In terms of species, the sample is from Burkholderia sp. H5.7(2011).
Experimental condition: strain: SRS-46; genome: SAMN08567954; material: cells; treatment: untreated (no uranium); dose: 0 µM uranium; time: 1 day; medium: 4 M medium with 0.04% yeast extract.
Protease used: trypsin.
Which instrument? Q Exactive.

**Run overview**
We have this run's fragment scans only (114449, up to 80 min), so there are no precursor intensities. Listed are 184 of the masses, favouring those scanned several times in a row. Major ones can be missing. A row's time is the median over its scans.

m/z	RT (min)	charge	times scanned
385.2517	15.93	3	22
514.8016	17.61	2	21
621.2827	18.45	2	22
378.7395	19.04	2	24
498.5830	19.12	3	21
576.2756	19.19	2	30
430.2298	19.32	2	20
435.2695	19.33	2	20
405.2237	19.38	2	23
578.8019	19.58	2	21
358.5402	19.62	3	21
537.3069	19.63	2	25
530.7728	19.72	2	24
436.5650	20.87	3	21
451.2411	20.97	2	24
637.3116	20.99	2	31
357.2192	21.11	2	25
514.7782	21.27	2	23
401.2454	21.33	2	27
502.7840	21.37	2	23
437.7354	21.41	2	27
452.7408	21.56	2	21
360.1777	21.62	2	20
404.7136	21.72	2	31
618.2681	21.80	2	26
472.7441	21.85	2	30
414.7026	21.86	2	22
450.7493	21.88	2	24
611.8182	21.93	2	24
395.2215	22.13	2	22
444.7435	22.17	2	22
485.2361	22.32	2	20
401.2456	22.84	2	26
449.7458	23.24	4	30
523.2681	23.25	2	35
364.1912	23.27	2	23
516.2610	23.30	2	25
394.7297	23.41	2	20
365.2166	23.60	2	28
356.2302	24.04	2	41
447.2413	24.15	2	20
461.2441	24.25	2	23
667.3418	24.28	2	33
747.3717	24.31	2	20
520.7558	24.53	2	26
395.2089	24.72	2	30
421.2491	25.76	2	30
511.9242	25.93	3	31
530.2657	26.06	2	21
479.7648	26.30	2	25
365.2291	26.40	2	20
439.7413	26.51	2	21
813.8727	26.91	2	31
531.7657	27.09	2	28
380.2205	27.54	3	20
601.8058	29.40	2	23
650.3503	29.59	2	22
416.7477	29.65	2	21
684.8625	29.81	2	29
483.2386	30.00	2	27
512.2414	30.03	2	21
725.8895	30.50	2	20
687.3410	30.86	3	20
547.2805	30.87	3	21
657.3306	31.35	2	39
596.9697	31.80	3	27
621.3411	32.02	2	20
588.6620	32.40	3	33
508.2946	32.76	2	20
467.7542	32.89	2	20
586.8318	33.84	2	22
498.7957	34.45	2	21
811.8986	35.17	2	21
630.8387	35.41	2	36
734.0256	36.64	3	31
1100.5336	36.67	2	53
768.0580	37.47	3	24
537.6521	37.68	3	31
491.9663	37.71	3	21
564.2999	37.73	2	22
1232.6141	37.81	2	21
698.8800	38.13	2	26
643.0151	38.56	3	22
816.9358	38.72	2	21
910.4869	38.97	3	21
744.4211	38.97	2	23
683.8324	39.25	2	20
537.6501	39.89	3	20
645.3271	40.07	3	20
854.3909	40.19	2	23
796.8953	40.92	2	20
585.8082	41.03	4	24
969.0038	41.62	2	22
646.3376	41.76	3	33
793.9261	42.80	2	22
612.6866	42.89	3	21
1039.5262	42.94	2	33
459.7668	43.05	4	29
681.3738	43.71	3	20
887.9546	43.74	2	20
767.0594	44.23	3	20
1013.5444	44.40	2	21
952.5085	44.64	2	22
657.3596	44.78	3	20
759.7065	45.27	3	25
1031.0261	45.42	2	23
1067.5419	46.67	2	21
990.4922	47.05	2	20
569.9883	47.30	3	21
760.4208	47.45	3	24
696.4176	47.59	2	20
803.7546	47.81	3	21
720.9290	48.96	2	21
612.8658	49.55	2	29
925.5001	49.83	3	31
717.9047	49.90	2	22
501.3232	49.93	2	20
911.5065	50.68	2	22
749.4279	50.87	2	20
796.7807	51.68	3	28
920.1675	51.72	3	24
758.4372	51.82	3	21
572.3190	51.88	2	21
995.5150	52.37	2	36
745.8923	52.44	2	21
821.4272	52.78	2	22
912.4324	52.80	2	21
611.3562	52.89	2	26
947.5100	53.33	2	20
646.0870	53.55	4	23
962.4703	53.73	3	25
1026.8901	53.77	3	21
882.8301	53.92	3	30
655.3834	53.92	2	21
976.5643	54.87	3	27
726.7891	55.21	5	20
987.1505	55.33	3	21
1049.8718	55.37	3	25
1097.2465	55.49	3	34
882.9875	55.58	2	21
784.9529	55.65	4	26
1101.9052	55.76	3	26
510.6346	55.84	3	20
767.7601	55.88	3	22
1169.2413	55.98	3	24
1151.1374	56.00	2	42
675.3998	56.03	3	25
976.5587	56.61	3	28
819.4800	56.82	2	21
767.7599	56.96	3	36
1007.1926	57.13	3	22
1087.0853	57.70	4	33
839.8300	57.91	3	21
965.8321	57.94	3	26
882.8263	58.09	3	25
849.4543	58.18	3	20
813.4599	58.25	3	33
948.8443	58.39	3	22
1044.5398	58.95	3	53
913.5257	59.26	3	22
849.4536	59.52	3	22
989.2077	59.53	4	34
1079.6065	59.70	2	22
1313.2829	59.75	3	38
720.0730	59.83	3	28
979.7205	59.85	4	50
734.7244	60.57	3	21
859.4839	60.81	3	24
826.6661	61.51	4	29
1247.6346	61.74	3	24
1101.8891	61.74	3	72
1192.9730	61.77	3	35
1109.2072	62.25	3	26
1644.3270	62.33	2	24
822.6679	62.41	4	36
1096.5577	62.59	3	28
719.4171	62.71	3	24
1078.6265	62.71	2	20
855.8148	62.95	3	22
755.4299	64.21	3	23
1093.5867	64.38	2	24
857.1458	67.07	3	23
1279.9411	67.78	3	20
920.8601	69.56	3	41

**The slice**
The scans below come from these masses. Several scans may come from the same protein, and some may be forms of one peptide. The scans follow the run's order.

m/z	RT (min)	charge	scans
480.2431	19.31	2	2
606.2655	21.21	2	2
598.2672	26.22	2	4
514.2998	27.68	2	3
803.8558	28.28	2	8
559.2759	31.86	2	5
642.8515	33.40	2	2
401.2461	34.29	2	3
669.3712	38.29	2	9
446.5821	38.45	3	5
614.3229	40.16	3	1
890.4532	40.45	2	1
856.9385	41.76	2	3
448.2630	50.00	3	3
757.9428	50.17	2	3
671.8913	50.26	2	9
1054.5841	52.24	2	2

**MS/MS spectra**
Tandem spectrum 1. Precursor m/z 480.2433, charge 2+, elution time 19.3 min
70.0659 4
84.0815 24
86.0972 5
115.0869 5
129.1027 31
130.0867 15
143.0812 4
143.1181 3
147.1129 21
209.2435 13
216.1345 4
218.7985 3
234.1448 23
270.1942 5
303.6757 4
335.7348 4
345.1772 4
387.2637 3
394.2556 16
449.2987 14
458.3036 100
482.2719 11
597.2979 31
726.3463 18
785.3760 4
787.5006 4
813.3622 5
Marked peaks:
* 70.0659 = imm. P
* 84.0815 = imm. K-NH3
* 86.0972 = imm. L/I
* 129.1027 = y1-H2O
* 130.0867 = y1-NH3
* 147.1129 = y1
* 216.1345 = y2-H2O
* 234.1448 = y2
* 270.1942 = b2
* 345.1772 = y3-H2O
* 482.2719 = b4
* 597.2979 = b5
* 726.3463 = b6
* 785.3760 = y7-H2O
Leading candidate: RIPDDESK
Probability correct: 0.99
From: CTP synthase (pyrG, A0AA89CH37, Burkholderia cepacia)

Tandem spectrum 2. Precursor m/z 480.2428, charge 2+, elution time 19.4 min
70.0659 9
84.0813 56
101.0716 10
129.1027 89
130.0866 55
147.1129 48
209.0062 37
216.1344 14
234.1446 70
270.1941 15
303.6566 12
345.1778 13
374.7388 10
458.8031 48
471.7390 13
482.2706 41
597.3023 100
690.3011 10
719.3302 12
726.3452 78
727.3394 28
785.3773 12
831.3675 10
Same precursor as scan 1 and at about the same time. The peaks in common include that scan's b2, b4, b5, b6, y1 and y2.
Marked peaks:
* 70.0659 = imm. P
* 84.0813 = imm. K-NH3
* 129.1027 = y1-H2O
* 130.0866 = y1-NH3
* 147.1129 = y1
* 216.1344 = y2-H2O
* 234.1446 = y2
* 270.1941 = b2
* 345.1778 = y3-H2O
* 471.7390 = p-NH3²⁺
* 482.2706 = b4
* 597.3023 = b5
* 690.3011 = y6
* 726.3452 = b6
* 785.3773 = y7-H2O
Leading candidate: RIPDDESK
Probability correct: 0.99
From: CTP synthase (pyrG, A0AA89CH37, Burkholderia cepacia)

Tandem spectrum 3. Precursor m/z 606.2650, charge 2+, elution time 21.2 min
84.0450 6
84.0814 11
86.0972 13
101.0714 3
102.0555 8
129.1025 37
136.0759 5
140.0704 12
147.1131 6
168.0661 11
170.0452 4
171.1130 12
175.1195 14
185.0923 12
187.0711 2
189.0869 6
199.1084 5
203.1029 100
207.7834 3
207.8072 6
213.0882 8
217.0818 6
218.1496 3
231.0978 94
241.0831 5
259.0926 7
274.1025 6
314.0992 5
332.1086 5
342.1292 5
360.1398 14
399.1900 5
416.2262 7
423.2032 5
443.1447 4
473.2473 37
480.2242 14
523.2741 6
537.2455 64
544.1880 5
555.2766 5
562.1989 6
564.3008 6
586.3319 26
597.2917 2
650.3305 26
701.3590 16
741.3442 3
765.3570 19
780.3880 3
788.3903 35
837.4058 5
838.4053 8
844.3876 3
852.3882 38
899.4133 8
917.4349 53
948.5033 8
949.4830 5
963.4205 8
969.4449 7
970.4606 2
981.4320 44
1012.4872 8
Marked peaks:
* 84.0450 = imm. E-H2O
* 86.0972 = imm. L/I
* 102.0555 = imm. E
* 171.1130 = internal LG
* 175.1195 = y1
* 189.0869 = internal ES-CO
* 203.1029 = a2
* 213.0882 = b2-H2O
* 217.0818 = internal ES
* 231.0978 = b2
* 241.0831 = internal EE-H2O
* 259.0926 = internal EE
* 314.0992 = internal ESD-H2O
* 332.1086 = internal ESD
* 342.1292 = b3-H2O
* 360.1398 = b3
* 416.2262 = y4-CH4SO
* 423.2032 = y3
* 473.2473 = y5-CH4SO
* 480.2242 = y4
* 537.2455 = y5
* 544.1880 = b5-H2O
* 562.1989 = b5
* 586.3319 = y6-CH4SO
* 650.3305 = y6
* 701.3590 = y7-CH4SO
* 765.3570 = y7
* 788.3903 = y8-CH4SO
* 852.3882 = y8
* 917.4349 = y9-CH4SO
* 963.4205 = y9-H2O
* 981.4320 = y9
Leading candidate: TEESDLGGTM(+15.99)R
Probability correct: 0.99
From: CTP synthase (pyrG, A0AA89CH37, Burkholderia cepacia)

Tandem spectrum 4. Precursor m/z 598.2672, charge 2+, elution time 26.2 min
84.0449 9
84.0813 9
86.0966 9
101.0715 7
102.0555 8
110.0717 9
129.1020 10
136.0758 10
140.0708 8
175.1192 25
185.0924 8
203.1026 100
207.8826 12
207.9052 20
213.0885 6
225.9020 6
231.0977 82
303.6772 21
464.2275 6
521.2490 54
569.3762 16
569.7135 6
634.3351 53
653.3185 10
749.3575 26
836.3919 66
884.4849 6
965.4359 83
Against scan 3, the neutral mass is about 16.00 Da lighter. Recurring here: scan 3's b2 and y1. Shifted by that mass: scan 3's y4 to 464.2275, y5 to 521.2490, y6 to 634.3351, y7 to 749.3575, y8 to 836.3919.
Marked peaks:
* 84.0449 = imm. E-H2O
* 86.0966 = imm. L/I
* 102.0555 = imm. E
* 175.1192 = y1
* 203.1026 = a2
* 213.0885 = b2-H2O
* 231.0977 = b2
* 464.2275 = y4
* 521.2490 = y5
* 634.3351 = y6
* 749.3575 = y7
* 836.3919 = y8
* 965.4359 = y9
Leading candidate: TEESDLGGTMR
Probability correct: 0.99
From: CTP synthase (pyrG, A0AA89CH37, Burkholderia cepacia)

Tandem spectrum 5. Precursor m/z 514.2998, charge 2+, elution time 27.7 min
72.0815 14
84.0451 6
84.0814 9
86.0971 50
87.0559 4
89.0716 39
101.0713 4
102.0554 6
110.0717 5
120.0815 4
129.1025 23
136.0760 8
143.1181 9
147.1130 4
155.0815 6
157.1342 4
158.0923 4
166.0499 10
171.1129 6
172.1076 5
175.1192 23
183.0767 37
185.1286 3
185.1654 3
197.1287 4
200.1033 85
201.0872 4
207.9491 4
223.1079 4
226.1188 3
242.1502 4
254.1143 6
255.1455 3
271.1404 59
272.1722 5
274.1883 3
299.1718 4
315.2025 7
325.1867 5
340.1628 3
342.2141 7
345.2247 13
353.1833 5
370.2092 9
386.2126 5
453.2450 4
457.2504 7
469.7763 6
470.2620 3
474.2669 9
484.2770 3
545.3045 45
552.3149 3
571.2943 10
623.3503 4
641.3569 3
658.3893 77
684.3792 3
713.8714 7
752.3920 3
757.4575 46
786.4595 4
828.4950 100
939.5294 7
Marked peaks:
* 72.0815 = imm. V
* 84.0451 = imm. E-H2O
* 86.0971 = imm. L/I
* 101.0713 = imm. Q
* 102.0554 = imm. E
* 143.1181 = internal AV-CO
* 157.1342 = internal IA-CO
* 158.0923 = y1-NH3
* 171.1129 = internal AV
* 172.1076 = a2
* 175.1192 = y1
* 183.0767 = b2-NH3
* 185.1286 = internal IA
* 200.1033 = b2
* 201.0872 = internal AE
* 254.1143 = b3-NH3
* 271.1404 = b3
* 274.1883 = y2
* 299.1718 = internal QAV
* 342.2141 = a4
* 345.2247 = y3
* 353.1833 = b4-NH3
* 370.2092 = b4
* 469.7763 = y9-H2O²⁺
* 470.2620 = y9-NH3²⁺
* 474.2669 = y4
* 545.3045 = y5
* 641.3569 = y6-NH3
* 658.3893 = y6
* 757.4575 = y7
* 828.4950 = y8
* 939.5294 = y9-NH3
Leading candidate: AQAVIAEAVR
Probability correct: 0.99
From: 2-amino-thiazoline-4-carboxylic acid hydrolase (WT26_29340, A0A1B4Q1F1, Burkholderia cepacia)

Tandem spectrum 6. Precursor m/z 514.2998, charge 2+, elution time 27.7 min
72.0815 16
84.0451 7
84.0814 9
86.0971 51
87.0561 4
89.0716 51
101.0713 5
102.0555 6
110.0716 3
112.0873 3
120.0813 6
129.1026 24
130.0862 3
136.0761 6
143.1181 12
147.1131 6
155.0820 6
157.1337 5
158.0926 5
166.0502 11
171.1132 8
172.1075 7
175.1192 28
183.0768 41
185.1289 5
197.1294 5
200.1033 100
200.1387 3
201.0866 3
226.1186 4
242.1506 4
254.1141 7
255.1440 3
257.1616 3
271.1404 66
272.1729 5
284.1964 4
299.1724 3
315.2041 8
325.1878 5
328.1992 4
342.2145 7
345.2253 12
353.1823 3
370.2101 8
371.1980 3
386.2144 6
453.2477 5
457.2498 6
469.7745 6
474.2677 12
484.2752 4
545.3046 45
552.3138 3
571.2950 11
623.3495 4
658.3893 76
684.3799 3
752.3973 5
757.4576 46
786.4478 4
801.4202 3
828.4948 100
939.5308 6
Same precursor as scan 5 and at about the same time. The peaks in common include scan 5's b4, y1, y3, y4, y5, y6, y7 and y8.
Marked peaks:
* 72.0815 = imm. V
* 84.0451 = imm. E-H2O
* 86.0971 = imm. L/I
* 101.0713 = imm. Q
* 102.0555 = imm. E
* 112.0873 = imm. R-NH3
* 143.1181 = internal AV-CO
* 157.1337 = internal IA-CO
* 158.0926 = y1-NH3
* 171.1132 = internal AV
* 172.1075 = a2
* 175.1192 = y1
* 183.0768 = b2-NH3
* 185.1289 = internal IA
* 200.1033 = b2
* 201.0866 = internal AE
* 254.1141 = b3-NH3
* 257.1616 = y2-NH3
* 271.1404 = b3
* 284.1964 = internal AVI
* 299.1724 = internal QAV
* 328.1992 = y3-NH3
* 342.2145 = a4
* 345.2253 = y3
* 353.1823 = b4-NH3
* 370.2101 = b4
* 469.7745 = y9-H2O²⁺
* 474.2677 = y4
* 545.3046 = y5
* 658.3893 = y6
* 757.4576 = y7
* 828.4948 = y8
* 939.5308 = y9-NH3
Leading candidate: AQAVIAEAVR
Probability correct: 0.99
From: 2-amino-thiazoline-4-carboxylic acid hydrolase (WT26_29340, A0A1B4Q1F1, Burkholderia cepacia)

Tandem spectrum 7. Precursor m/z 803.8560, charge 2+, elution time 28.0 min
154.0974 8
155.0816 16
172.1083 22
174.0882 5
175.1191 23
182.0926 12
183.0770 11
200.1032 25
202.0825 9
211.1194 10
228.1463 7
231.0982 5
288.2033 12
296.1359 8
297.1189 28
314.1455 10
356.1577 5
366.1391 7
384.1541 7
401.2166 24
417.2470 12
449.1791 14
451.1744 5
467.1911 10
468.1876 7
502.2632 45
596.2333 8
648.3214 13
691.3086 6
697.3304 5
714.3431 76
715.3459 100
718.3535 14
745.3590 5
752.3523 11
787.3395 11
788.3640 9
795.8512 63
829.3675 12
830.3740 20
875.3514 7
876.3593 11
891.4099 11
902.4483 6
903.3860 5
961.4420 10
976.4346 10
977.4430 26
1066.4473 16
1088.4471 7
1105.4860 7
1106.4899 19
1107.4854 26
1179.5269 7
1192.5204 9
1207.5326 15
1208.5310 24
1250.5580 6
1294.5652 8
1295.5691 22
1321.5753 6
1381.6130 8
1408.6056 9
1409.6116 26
Marked peaks:
* 172.1083 = a2
* 175.1191 = y1
* 182.0926 = b2-H2O
* 183.0770 = b2-NH3
* 200.1032 = b2
* 296.1359 = b3-H2O
* 297.1189 = b3-NH3
* 314.1455 = b3
* 384.1541 = b4-NH3
* 401.2166 = y3
* 502.2632 = y4
* 714.3431 = y6
* 829.3675 = y7
* 875.3514 = b8-H2O
* 976.4346 = y8
* 1088.4471 = y9-NH3
* 1105.4860 = y9
Leading candidate: QANSTEFDPDTPER
Probability correct: 0.99
From: CTP synthase (pyrG, A0AA89CH37, Burkholderia cepacia)

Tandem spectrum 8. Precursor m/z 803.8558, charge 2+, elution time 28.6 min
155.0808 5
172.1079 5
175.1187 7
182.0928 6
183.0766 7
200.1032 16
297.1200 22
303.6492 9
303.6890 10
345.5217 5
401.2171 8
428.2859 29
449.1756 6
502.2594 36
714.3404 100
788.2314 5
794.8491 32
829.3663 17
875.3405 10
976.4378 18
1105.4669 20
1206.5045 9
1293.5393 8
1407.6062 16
Same precursor as scan 7. Recurring here: that scan's b2, y1, y3, y4, y6, y7, y8 and y9.
Marked peaks:
* 172.1079 = a2
* 175.1187 = y1
* 182.0928 = b2-H2O
* 183.0766 = b2-NH3
* 200.1032 = b2
* 297.1200 = b3-NH3
* 401.2171 = y3
* 502.2594 = y4
* 714.3404 = y6
* 794.8491 = p-H2O²⁺
* 829.3663 = y7
* 875.3405 = b8-H2O
* 976.4378 = y8
* 1105.4669 = y9
* 1206.5045 = b11
* 1293.5393 = y11
* 1407.6062 = y12
Leading candidate: QANSTEFDPDTPER
Probability correct: 0.99
From: CTP synthase (pyrG, A0AA89CH37, Burkholderia cepacia)

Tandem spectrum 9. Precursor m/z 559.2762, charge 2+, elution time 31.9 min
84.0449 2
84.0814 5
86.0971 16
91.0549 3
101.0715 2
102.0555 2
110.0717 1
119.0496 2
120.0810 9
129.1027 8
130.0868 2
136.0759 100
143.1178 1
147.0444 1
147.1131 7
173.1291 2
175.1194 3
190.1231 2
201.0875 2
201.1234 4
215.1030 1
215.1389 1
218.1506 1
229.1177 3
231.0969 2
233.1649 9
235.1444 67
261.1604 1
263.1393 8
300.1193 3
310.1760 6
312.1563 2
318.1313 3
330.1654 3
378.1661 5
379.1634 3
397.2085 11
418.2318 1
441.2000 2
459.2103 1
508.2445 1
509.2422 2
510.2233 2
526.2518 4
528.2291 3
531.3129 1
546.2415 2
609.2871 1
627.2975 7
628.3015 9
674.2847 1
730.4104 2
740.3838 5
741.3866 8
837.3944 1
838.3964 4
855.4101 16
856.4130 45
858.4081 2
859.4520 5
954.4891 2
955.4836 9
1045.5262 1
Marked peaks:
* 84.0449 = imm. E-H2O
* 84.0814 = imm. K-NH3
* 86.0971 = imm. L/I
* 102.0555 = imm. E
* 129.1027 = y1-H2O
* 130.0868 = y1-NH3
* 136.0759 = imm. Y
* 147.1131 = y1
* 201.1234 = internal DL-CO
* 215.1030 = internal VD
* 215.1389 = internal LT
* 229.1177 = internal DL
* 231.0969 = internal TE
* 235.1444 = a2
* 263.1393 = b2
* 300.1193 = internal TES-H2O
* 310.1760 = y2
* 312.1563 = internal DLT-H2O
* 318.1313 = internal TES
* 330.1654 = internal DLT
* 378.1661 = b3
* 397.2085 = y3
* 459.2103 = internal DLTE
* 508.2445 = y4-H2O
* 526.2518 = y4
* 609.2871 = y5-H2O
* 627.2975 = y5
* 740.3838 = y6
* 837.3944 = y7-H2O
* 855.4101 = y7
Leading candidate: YVDLTESYK
Probability correct: 0.99
From: CTP synthase (pyrG, A0AA89CH37, Burkholderia cepacia)

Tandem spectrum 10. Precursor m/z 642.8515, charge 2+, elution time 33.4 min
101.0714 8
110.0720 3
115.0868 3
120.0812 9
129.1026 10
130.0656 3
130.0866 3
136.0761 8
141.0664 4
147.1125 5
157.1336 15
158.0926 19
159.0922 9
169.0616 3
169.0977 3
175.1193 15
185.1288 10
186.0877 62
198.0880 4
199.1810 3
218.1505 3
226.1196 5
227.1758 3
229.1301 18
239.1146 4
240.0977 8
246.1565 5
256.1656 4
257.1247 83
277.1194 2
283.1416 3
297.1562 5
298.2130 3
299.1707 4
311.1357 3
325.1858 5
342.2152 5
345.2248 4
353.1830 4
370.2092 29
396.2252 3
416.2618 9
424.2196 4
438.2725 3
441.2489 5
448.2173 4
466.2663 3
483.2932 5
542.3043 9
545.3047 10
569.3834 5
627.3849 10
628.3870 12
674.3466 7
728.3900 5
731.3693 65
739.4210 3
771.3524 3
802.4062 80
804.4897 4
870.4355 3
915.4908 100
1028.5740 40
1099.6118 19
Marked peaks:
* 157.1336 = internal AI-CO
* 158.0926 = a2
* 169.0616 = b2-NH3
* 175.1193 = y1
* 185.1288 = internal AI
* 186.0877 = b2
* 199.1810 = internal IL-CO
* 227.1758 = internal IL
* 229.1301 = a3
* 239.1146 = b3-H2O
* 240.0977 = b3-NH3
* 246.1565 = y2
* 256.1656 = internal AAI
* 257.1247 = b3
* 298.2130 = internal AIL
* 342.2152 = a4
* 345.2248 = y3
* 353.1830 = b4-NH3
* 370.2092 = b4
* 416.2618 = y4
* 466.2663 = b5-NH3
* 483.2932 = b5
* 545.3047 = y5
* 674.3466 = y6
* 731.3693 = y7
* 802.4062 = y8
* 915.4908 = y9
* 1028.5740 = y10
* 1099.6118 = y11
Leading candidate: NAAILAGEEAVAR
Probability correct: 0.99
From: Esterase (WT26_14040, A0A1B4PWM1, Burkholderia cepacia)

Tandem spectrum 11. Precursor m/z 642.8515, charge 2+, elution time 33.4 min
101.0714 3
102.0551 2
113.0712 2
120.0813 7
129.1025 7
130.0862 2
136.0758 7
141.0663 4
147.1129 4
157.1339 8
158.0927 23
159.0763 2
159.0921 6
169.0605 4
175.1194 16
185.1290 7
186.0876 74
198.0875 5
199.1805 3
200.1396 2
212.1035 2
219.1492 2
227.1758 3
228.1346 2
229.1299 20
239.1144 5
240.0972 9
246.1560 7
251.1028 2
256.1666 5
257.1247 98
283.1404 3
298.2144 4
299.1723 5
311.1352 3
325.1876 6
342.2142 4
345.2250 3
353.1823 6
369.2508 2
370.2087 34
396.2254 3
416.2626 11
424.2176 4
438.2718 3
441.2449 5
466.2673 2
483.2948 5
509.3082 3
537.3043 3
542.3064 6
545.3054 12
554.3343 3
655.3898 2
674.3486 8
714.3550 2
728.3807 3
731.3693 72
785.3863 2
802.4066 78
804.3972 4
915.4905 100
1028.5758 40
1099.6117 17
Same precursor as scan 10 and at about the same time. Shared peaks include that scan's y4, y5, y6, y7, y8, y9, y10 and y11.
Marked peaks:
* 102.0551 = imm. E
* 157.1339 = internal AI-CO
* 158.0927 = a2
* 169.0605 = b2-NH3
* 175.1194 = y1
* 185.1290 = internal AI
* 186.0876 = b2
* 199.1805 = internal IL-CO
* 227.1758 = internal IL
* 229.1299 = a3
* 239.1144 = b3-H2O
* 240.0972 = b3-NH3
* 246.1560 = y2
* 256.1666 = internal AAI
* 257.1247 = b3
* 298.2144 = internal AIL
* 342.2142 = a4
* 345.2250 = y3
* 353.1823 = b4-NH3
* 369.2508 = internal AAIL
* 370.2087 = b4
* 416.2626 = y4
* 466.2673 = b5-NH3
* 483.2948 = b5
* 537.3043 = b6-NH3
* 545.3054 = y5
* 554.3343 = b6
* 674.3486 = y6
* 731.3693 = y7
* 785.3863 = y8-NH3
* 802.4066 = y8
* 915.4905 = y9
* 1028.5758 = y10
* 1099.6117 = y11
Leading candidate: NAAILAGEEAVAR
Probability correct: 0.99
From: Esterase (WT26_14040, A0A1B4PWM1, Burkholderia cepacia)

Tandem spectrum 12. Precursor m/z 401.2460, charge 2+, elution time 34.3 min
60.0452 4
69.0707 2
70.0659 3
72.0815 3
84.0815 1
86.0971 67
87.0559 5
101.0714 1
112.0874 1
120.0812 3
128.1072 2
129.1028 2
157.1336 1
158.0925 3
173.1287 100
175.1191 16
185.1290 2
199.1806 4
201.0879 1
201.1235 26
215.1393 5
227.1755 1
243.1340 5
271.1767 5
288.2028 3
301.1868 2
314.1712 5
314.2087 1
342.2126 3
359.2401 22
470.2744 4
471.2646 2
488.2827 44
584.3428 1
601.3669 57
Marked peaks:
* 60.0452 = a1
* 86.0971 = imm. L/I
* 112.0874 = imm. R-NH3
* 157.1336 = internal AL-CO
* 158.0925 = y1-NH3
* 173.1287 = a2
* 175.1191 = y1
* 185.1290 = internal AL
* 199.1806 = internal LI-CO
* 201.0879 = internal EA
* 201.1235 = b2
* 215.1393 = internal IE-CO
* 227.1755 = internal LI
* 243.1340 = internal IE
* 271.1767 = y2-NH3
* 288.2028 = y2
* 301.1868 = y5²⁺
* 314.1712 = internal IEA
* 314.2087 = b3
* 342.2126 = y3-NH3
* 359.2401 = y3
* 470.2744 = y4-H2O
* 488.2827 = y4
* 584.3428 = y5-NH3
* 601.3669 = y5
Leading candidate: SLIEALR
Probability correct: 0.95
From: CTP synthase (pyrG, A0AA89CH37, Burkholderia cepacia)

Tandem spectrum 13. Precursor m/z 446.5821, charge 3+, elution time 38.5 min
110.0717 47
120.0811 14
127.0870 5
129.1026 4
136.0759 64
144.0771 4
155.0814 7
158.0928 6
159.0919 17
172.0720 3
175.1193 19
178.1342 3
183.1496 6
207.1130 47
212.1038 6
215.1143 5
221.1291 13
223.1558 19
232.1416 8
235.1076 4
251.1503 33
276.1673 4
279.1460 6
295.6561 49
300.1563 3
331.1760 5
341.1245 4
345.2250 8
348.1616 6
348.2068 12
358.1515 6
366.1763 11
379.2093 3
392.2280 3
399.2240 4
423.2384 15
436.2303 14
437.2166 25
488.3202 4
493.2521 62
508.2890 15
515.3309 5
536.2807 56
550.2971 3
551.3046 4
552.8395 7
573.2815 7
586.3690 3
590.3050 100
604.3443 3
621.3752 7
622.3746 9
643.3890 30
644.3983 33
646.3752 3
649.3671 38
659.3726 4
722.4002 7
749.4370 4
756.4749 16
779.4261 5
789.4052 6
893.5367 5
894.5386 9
Marked peaks:
* 110.0717 = imm. H
* 120.0811 = imm. F
* 127.0870 = internal PG-CO
* 155.0814 = internal PG
* 158.0928 = y1-NH3
* 175.1193 = y1
* 212.1038 = internal PGG
* 215.1143 = y2-NH3
* 223.1558 = a2
* 232.1416 = y2
* 251.1503 = b2
* 295.6561 = y6²⁺
* 300.1563 = internal LDA
* 366.1763 = b3
* 379.2093 = y3
* 399.2240 = internal LDAV
* 436.2303 = y4
* 437.2166 = b4
* 493.2521 = y5
* 508.2890 = a5
* 536.2807 = b5
* 573.2815 = y6-NH3
* 590.3050 = y6
* 621.3752 = a6
* 649.3671 = b6
Leading candidate: HLDAVLVPGGFGR
Probability correct: 0.99
From: CTP synthase (pyrG, A0AA89CH37, Burkholderia cepacia)

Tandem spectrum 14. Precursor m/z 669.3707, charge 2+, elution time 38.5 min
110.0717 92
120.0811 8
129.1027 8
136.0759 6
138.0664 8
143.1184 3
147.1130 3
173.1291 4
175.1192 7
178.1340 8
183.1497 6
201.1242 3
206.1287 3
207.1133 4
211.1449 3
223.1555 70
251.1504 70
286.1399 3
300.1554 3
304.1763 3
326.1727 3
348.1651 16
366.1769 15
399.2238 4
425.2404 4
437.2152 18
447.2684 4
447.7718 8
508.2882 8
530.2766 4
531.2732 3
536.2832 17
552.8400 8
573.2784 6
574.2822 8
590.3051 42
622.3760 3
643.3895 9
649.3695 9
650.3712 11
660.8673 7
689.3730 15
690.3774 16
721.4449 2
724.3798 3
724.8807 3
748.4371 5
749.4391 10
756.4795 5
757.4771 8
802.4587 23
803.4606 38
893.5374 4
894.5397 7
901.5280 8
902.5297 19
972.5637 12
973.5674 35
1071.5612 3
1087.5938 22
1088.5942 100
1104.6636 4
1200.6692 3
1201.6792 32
The same neutral mass as scan 13, in a different charge state and at about the same time. Shared peaks include scan 13's b2, b3, b4, b5, b6, y1 and y6.
Marked peaks:
* 110.0717 = imm. H
* 120.0811 = imm. F
* 175.1192 = y1
* 223.1555 = a2
* 251.1504 = b2
* 286.1399 = internal DAV
* 300.1554 = internal LDA
* 348.1651 = b3-H2O
* 366.1769 = b3
* 399.2238 = internal LDAV
* 437.2152 = b4
* 508.2882 = a5
* 536.2832 = b5
* 573.2784 = y6-NH3
* 590.3051 = y6
* 649.3695 = b6
* 689.3730 = y7
* 748.4371 = b7
* 802.4587 = y8
* 901.5280 = y9
* 972.5637 = y10
* 1087.5938 = y11
* 1088.5942 = b11-H2O
* 1200.6692 = y12
Leading candidate: HLDAVLVPGGFGR
Probability correct: 0.99
From: CTP synthase (pyrG, A0AA89CH37, Burkholderia cepacia)

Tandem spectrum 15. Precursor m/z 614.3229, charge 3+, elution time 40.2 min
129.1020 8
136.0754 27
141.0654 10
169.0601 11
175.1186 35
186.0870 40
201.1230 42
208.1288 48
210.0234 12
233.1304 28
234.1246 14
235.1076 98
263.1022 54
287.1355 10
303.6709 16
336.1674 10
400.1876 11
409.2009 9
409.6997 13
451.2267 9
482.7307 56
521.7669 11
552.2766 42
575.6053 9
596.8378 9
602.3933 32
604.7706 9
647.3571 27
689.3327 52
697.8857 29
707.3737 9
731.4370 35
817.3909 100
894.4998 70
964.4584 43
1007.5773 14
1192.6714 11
Marked peaks:
* 129.1020 = y1-H2O
* 136.0754 = imm. Y
* 169.0601 = b2-NH3
* 186.0870 = b2
* 287.1355 = internal TGQ
* 596.8378 = y10²⁺
* 602.3933 = y5
* 647.3571 = y11²⁺
* 697.8857 = y12²⁺
* 731.4370 = y6
* 894.4998 = y7
* 1007.5773 = y8
* 1192.6714 = y10
Leading candidate: ANNFTTGQIYESVIRK
Probability correct: 0.99
From: CTP synthase (pyrG, A0AA89CH37, Burkholderia cepacia)

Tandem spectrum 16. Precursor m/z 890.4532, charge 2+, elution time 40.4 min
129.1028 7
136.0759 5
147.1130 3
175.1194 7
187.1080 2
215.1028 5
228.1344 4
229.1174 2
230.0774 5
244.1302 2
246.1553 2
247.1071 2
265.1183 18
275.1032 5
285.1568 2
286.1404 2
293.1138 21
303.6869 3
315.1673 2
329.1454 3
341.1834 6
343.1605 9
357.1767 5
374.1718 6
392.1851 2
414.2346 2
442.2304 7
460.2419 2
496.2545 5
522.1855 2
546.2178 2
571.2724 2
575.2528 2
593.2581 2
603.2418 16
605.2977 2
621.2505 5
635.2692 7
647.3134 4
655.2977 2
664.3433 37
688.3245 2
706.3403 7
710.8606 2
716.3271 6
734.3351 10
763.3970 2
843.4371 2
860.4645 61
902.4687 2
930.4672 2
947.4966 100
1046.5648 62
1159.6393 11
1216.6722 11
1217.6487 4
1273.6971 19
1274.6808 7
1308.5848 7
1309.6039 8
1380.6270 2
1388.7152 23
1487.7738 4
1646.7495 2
Marked peaks:
* 136.0759 = imm. Y
* 175.1194 = y1
* 187.1080 = internal VS
* 215.1028 = internal VD
* 228.1344 = internal GGL
* 230.0774 = internal DGG
* 246.1553 = y2
* 265.1183 = a2
* 275.1032 = b2-H2O
* 293.1138 = b2
* 329.1454 = internal VDGG
* 343.1605 = internal DGGL
* 374.1718 = b3-H2O
* 392.1851 = b3
* 496.2545 = y4
* 546.2178 = b5-H2O
* 593.2581 = a6
* 603.2418 = b6-H2O
* 621.2505 = b6
* 647.3134 = y6-NH3
* 664.3433 = y6
* 706.3403 = a7
* 716.3271 = b7-H2O
* 734.3351 = b7
* 763.3970 = y7
* 843.4371 = y8-NH3
* 860.4645 = y8
* 930.4672 = y9-NH3
* 947.4966 = y9
* 1046.5648 = y10
* 1159.6393 = y11
* 1216.6722 = y12
* 1273.6971 = y13
* 1388.7152 = y14
* 1487.7738 = y15
Leading candidate: EYVDGGLVSPVPASYAR
Probability correct: 0.99
From: Esterase (WT26_14040, A0A1B4PWM1, Burkholderia cepacia)

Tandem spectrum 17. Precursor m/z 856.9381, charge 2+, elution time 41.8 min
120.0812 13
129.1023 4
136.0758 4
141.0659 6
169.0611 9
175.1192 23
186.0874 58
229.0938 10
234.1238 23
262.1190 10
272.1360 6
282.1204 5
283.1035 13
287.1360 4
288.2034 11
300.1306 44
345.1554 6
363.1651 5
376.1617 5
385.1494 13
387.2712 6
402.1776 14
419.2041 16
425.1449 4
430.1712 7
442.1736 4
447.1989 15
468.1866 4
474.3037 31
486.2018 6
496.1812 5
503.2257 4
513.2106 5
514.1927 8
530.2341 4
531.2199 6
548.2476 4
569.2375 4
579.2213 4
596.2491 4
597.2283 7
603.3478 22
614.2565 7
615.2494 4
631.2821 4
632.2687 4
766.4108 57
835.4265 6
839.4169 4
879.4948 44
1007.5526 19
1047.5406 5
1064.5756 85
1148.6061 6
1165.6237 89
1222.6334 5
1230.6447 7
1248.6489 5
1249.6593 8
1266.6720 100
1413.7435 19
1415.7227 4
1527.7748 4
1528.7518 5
Compared with scan 15, the neutral mass is about 128.09 Da lighter. Shared peaks include scan 15's b2. Shifted by that mass: scan 15's y5 to 474.3037 (y4 here), y6 to 603.3478 (y5 here), y7 to 766.4108 (y6 here), y8 to 879.4948 (y7 here), y10 to 1064.5756 (y9 here).
Marked peaks:
* 120.0812 = imm. F
* 136.0758 = imm. Y
* 169.0611 = b2-NH3
* 175.1192 = y1
* 186.0874 = b2
* 229.0938 = internal NN
* 234.1238 = internal NF-CO
* 262.1190 = internal NF
* 272.1360 = a3
* 282.1204 = b3-H2O
* 283.1035 = b3-NH3
* 287.1360 = internal TGQ
* 288.2034 = y2
* 300.1306 = b3
* 345.1554 = internal NFT-H2O
* 363.1651 = internal NFT
* 376.1617 = internal NNF
* 387.2712 = y3
* 419.2041 = a4
* 430.1712 = b4-NH3
* 447.1989 = b4
* 474.3037 = y4
* 530.2341 = b5-H2O
* 531.2199 = b5-NH3
* 548.2476 = b5
* 603.3478 = y5
* 631.2821 = b6-H2O
* 632.2687 = b6-NH3
* 766.4108 = y6
* 879.4948 = y7
* 1007.5526 = y8
* 1047.5406 = y9-NH3
* 1064.5756 = y9
* 1148.6061 = y10-NH3
* 1165.6237 = y10
* 1248.6489 = y11-H2O
* 1249.6593 = y11-H2O iso1
* 1266.6720 = y11
* 1413.7435 = y12
* 1527.7748 = y13
Leading candidate: ANNFTTGQIYESVIR
Probability correct: 0.99
From: CTP synthase (pyrG, A0AA89CH37, Burkholderia cepacia)

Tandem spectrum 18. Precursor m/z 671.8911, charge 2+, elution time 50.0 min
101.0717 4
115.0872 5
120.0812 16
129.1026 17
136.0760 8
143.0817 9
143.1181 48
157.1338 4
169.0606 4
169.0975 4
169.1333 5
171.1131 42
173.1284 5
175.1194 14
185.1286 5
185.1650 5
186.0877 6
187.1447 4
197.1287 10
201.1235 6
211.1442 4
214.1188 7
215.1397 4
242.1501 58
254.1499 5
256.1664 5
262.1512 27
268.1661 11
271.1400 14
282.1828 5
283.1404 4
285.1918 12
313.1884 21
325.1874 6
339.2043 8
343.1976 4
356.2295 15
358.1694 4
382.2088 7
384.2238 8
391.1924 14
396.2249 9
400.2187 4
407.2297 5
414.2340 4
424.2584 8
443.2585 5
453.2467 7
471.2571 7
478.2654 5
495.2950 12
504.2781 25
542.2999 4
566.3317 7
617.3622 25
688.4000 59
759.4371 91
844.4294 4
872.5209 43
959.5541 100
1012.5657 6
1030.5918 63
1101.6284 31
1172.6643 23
Marked peaks:
* 115.0872 = internal AA-CO
* 143.0817 = internal AA
* 143.1181 = a2
* 157.1338 = internal IA-CO
* 171.1131 = b2
* 173.1284 = internal SL-CO
* 175.1194 = y1
* 185.1286 = internal IA
* 201.1235 = internal SL
* 214.1188 = internal AAA
* 242.1501 = b3
* 256.1664 = internal IAA
* 262.1512 = y2
* 285.1918 = a4
* 313.1884 = b4
* 343.1976 = internal AASL
* 356.2295 = a5
* 384.2238 = b5
* 391.1924 = y3
* 443.2585 = a6
* 453.2467 = b6-H2O
* 471.2571 = b6
* 504.2781 = y4
* 566.3317 = b7-H2O
* 617.3622 = y5
* 688.4000 = y6
* 759.4371 = y7
* 872.5209 = y8
* 959.5541 = y9
* 1030.5918 = y10
* 1101.6284 = y11
* 1172.6643 = y12
Leading candidate: GIAAASLAAILESR
Probability correct: 0.99
From: CTP synthase (pyrG, A0AA89CH37, Burkholderia cepacia)

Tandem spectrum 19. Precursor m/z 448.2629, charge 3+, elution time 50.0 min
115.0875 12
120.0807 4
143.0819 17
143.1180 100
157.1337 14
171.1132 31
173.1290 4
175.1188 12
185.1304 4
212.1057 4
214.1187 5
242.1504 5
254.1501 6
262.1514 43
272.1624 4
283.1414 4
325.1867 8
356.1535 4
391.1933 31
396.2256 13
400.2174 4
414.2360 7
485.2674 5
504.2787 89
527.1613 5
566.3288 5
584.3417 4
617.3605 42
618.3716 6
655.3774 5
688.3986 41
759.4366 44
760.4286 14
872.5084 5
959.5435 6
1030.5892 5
The same neutral mass as scan 18, at another charge and at about the same time. Recurring here: that scan's y2, y3, y4, y5, y6, y7, y9 and y10.
Marked peaks:
* 115.0875 = internal AA-CO
* 143.0819 = internal AA
* 143.1180 = a2
* 157.1337 = internal IA-CO
* 171.1132 = b2
* 175.1188 = y1
* 185.1304 = internal IA
* 214.1187 = internal AAA
* 242.1504 = b3
* 254.1501 = internal ASL-H2O
* 262.1514 = y2
* 272.1624 = internal ASL
* 391.1933 = y3
* 504.2787 = y4
* 566.3288 = b7-H2O
* 584.3417 = b7
* 617.3605 = y5
* 655.3774 = b8
* 688.3986 = y6
* 759.4366 = y7
* 959.5435 = y9
* 1030.5892 = y10
Leading candidate: GIAAASLAAILESR
Probability correct: 0.99
From: CTP synthase (pyrG, A0AA89CH37, Burkholderia cepacia)

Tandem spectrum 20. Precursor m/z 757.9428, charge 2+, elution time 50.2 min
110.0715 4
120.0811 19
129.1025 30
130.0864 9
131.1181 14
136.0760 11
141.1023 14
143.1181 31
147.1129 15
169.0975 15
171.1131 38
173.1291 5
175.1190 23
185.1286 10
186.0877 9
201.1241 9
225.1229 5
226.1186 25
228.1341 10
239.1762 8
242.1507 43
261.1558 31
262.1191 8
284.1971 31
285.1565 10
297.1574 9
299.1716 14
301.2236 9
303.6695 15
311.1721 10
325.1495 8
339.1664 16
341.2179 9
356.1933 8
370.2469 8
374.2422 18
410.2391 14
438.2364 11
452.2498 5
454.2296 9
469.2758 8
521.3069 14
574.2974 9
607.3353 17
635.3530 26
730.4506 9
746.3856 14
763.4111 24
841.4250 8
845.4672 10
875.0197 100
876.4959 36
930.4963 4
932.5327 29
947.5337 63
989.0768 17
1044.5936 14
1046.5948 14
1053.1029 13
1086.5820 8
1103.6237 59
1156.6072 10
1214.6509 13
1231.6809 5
Marked peaks:
* 120.0811 = imm. F
* 129.1025 = y1-H2O
* 130.0864 = y1-NH3
* 143.1181 = a2
* 147.1129 = y1
* 171.1131 = b2
* 185.1286 = internal AL
* 186.0877 = internal QG
* 228.1341 = internal LN
* 242.1507 = internal LQ
* 261.1558 = y2
* 262.1191 = internal NF
* 284.1971 = b3
* 285.1565 = internal QGV
* 299.1716 = internal LQG
* 341.2179 = internal GVAL
* 356.1933 = internal LQN
* 374.2422 = y3
* 452.2498 = b5-NH3
* 469.2758 = b5
* 521.3069 = y4
* 635.3530 = y5
* 746.3856 = y6-NH3
* 763.4111 = y6
* 876.4959 = y7
* 947.5337 = y8
* 1046.5948 = y9
* 1103.6237 = y10
* 1214.6509 = y11-NH3
* 1231.6809 = y11
Leading candidate: GLLQGVALQNFLNK
Probability correct: 0.50
Not ruled out: GLLQGVALQNFINK [0.50]
From: Esterase (WT26_14040, A0A1B4PWM1, Burkholderia cepacia)

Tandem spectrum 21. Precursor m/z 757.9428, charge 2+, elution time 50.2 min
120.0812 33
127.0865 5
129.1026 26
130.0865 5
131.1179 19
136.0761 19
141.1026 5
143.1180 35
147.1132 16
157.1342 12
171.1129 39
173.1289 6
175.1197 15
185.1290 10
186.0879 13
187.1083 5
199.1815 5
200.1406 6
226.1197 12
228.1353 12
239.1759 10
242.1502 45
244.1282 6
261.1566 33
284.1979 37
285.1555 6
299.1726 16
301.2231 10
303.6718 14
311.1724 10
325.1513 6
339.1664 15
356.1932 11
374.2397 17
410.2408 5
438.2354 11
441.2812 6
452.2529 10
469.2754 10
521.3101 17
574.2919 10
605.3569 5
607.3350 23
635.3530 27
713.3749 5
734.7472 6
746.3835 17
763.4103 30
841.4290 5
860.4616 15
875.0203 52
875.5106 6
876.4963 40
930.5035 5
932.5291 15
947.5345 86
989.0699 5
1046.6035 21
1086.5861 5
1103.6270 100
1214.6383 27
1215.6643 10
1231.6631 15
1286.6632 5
Marked peaks:
* 120.0812 = imm. F
* 129.1026 = y1-H2O
* 130.0865 = y1-NH3
* 143.1180 = a2
* 147.1132 = y1
* 157.1342 = internal AL-CO
* 171.1129 = b2
* 185.1290 = internal AL
* 186.0879 = internal QG
* 200.1406 = internal LN-CO
* 228.1353 = internal LN
* 242.1502 = internal LQ
* 244.1282 = y2-NH3
* 261.1566 = y2
* 284.1979 = b3
* 285.1555 = internal QGV
* 299.1726 = internal LQG
* 356.1932 = internal LQN
* 374.2397 = y3
* 441.2812 = a5
* 452.2529 = b5-NH3
* 469.2754 = b5
* 521.3101 = y4
* 635.3530 = y5
* 746.3835 = y6-NH3
* 763.4103 = y6
* 876.4963 = y7
* 930.5035 = y8-NH3
* 947.5345 = y8
* 1046.6035 = y9
* 1103.6270 = y10
Leading candidate: GLLQGVALQNFLNK
Probability correct: 0.50
Not ruled out: GLLQGVALQNFINK [0.50]
From: Esterase (WT26_14040, A0A1B4PWM1, Burkholderia cepacia)

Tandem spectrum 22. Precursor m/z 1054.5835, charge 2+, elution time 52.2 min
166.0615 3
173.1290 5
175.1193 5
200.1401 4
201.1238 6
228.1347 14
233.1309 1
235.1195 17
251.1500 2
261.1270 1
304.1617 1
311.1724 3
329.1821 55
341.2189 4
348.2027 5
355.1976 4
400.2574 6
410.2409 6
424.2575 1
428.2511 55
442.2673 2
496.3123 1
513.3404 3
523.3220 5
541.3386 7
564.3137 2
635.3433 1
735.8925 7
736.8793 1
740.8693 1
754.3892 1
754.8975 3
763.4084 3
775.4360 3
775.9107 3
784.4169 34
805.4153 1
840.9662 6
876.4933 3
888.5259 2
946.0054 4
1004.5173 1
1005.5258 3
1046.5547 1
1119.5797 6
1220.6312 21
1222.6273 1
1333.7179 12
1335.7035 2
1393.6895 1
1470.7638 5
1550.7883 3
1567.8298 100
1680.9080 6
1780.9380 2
Marked peaks:
* 173.1290 = a2
* 175.1193 = y1
* 200.1401 = internal VQ-CO
* 201.1238 = b2
* 228.1347 = internal VQ
* 235.1195 = internal PH
* 251.1500 = internal HI
* 304.1617 = y2
* 311.1724 = b3-H2O
* 329.1821 = b3
* 341.2189 = internal QVI
* 348.2027 = internal IPH
* 400.2574 = a4
* 410.2409 = b4-H2O
* 428.2511 = b4
* 513.3404 = a5
* 523.3220 = b5-H2O
* 541.3386 = b5
* 564.3137 = y4
* 635.3433 = y5
* 735.8925 = y12²⁺
* 763.4084 = y6
* 775.4360 = b7
* 775.9107 = y13-NH3²⁺
* 784.4169 = y13²⁺
* 840.9662 = y14²⁺
* 876.4933 = y7
* 888.5259 = b8
* 946.0054 = y16-NH3²⁺
* 1005.5258 = y8
* 1119.5797 = y9
* 1220.6312 = y10
* 1333.7179 = y11
* 1470.7638 = y12
* 1550.7883 = y13-NH3
* 1567.8298 = y13
* 1680.9080 = y14
Leading candidate: TVQVIPHITNEIQAFIER
Probability correct: 0.99
From: CTP synthase (pyrG, A0AA89CH37, Burkholderia cepacia)

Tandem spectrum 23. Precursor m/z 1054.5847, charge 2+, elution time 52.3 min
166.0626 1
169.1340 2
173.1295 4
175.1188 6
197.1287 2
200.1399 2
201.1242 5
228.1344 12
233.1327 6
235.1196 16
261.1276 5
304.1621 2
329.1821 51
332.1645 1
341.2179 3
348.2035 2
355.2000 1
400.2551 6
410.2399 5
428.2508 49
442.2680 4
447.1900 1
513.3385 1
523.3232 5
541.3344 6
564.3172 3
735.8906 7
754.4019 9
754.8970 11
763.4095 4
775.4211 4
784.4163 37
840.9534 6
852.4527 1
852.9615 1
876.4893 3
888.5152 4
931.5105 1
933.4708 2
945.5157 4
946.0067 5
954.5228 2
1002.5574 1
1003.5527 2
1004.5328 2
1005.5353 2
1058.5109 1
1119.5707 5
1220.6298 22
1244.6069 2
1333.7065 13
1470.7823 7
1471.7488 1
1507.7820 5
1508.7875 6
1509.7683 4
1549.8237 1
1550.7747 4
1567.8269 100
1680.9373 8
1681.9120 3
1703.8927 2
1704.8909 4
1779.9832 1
The same precursor as scan 22 and at about the same time. The peaks in common include that scan's y9, y10, y11, y12, y12²⁺, y13, y13²⁺ and y14²⁺.
Marked peaks:
* 173.1295 = a2
* 175.1188 = y1
* 200.1399 = internal VQ-CO
* 201.1242 = b2
* 228.1344 = internal VQ
* 235.1196 = internal PH
* 304.1621 = y2
* 329.1821 = b3
* 341.2179 = internal QVI
* 348.2035 = internal IPH
* 400.2551 = a4
* 410.2399 = b4-H2O
* 428.2508 = b4
* 513.3385 = a5
* 523.3232 = b5-H2O
* 541.3344 = b5
* 564.3172 = y4
* 735.8906 = y12²⁺
* 763.4095 = y6
* 775.4211 = y13-H2O²⁺
* 784.4163 = y13²⁺
* 840.9534 = y14²⁺
* 876.4893 = y7
* 945.5157 = y16-H2O²⁺
* 946.0067 = y16-NH3²⁺
* 954.5228 = y16²⁺
* 1005.5353 = y8
* 1119.5707 = y9
* 1220.6298 = y10
* 1333.7065 = y11
* 1470.7823 = y12
* 1549.8237 = y13-H2O
* 1550.7747 = y13-NH3
* 1567.8269 = y13
* 1779.9832 = y15
Leading candidate: TVQVIPHITNEIQAFIER
Probability correct: 0.99
From: CTP synthase (pyrG, A0AA89CH37, Burkholderia cepacia)

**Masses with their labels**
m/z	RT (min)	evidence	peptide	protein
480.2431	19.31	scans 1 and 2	RIPDDESK	pyrG
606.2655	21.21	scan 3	TEESDLGGTM(+15.99)R	pyrG
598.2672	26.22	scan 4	TEESDLGGTMR	pyrG
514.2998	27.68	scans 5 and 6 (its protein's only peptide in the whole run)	AQAVIAEAVR	2-amino-thiazoline-4-carboxylic acid hydrolase (A0A1B4Q1F1) (rests on one peptide)
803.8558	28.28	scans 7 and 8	QANSTEFDPDTPER	pyrG
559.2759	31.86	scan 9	YVDLTESYK	pyrG
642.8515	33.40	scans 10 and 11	NAAILAGEEAVAR	Esterase (A0A1B4PWM1)
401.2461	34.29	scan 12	SLIEALR	pyrG
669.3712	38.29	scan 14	HLDAVLVPGGFGR	pyrG
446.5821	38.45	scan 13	HLDAVLVPGGFGR	pyrG
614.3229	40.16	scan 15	ANNFTTGQIYESVIRK	pyrG
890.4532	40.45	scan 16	EYVDGGLVSPVPASYAR	Esterase (A0A1B4PWM1)
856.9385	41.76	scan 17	ANNFTTGQIYESVIR	pyrG
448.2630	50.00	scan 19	GIAAASLAAILESR	pyrG
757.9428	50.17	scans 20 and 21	GLLQGVALQNFLNK (I or L uncertain)	Esterase (A0A1B4PWM1)
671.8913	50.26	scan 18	GIAAASLAAILESR	pyrG
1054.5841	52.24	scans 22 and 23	TVQVIPHITNEIQAFIER	pyrG

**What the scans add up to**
- Scans 1, 2, 3, 4, 7, 8, 9, 12, 13, 14, 15, 17, 18, 19, 22 and 23: 10 peptides of CTP synthase (pyrG, A0AA89CH37, Burkholderia cepacia). These scans cover residues 18-31, 86-101, 111-128, 219-226, 302-317, 347-359, 402-415 and 434-444 of its 552 residues.
- Scans 10, 11, 16, 20 and 21: 3 peptides of Esterase (WT26_14040, A0A1B4PWM1, Burkholderia cepacia). These scans cover residues 123-136, 193-209 and 277-289 of its 313 residues.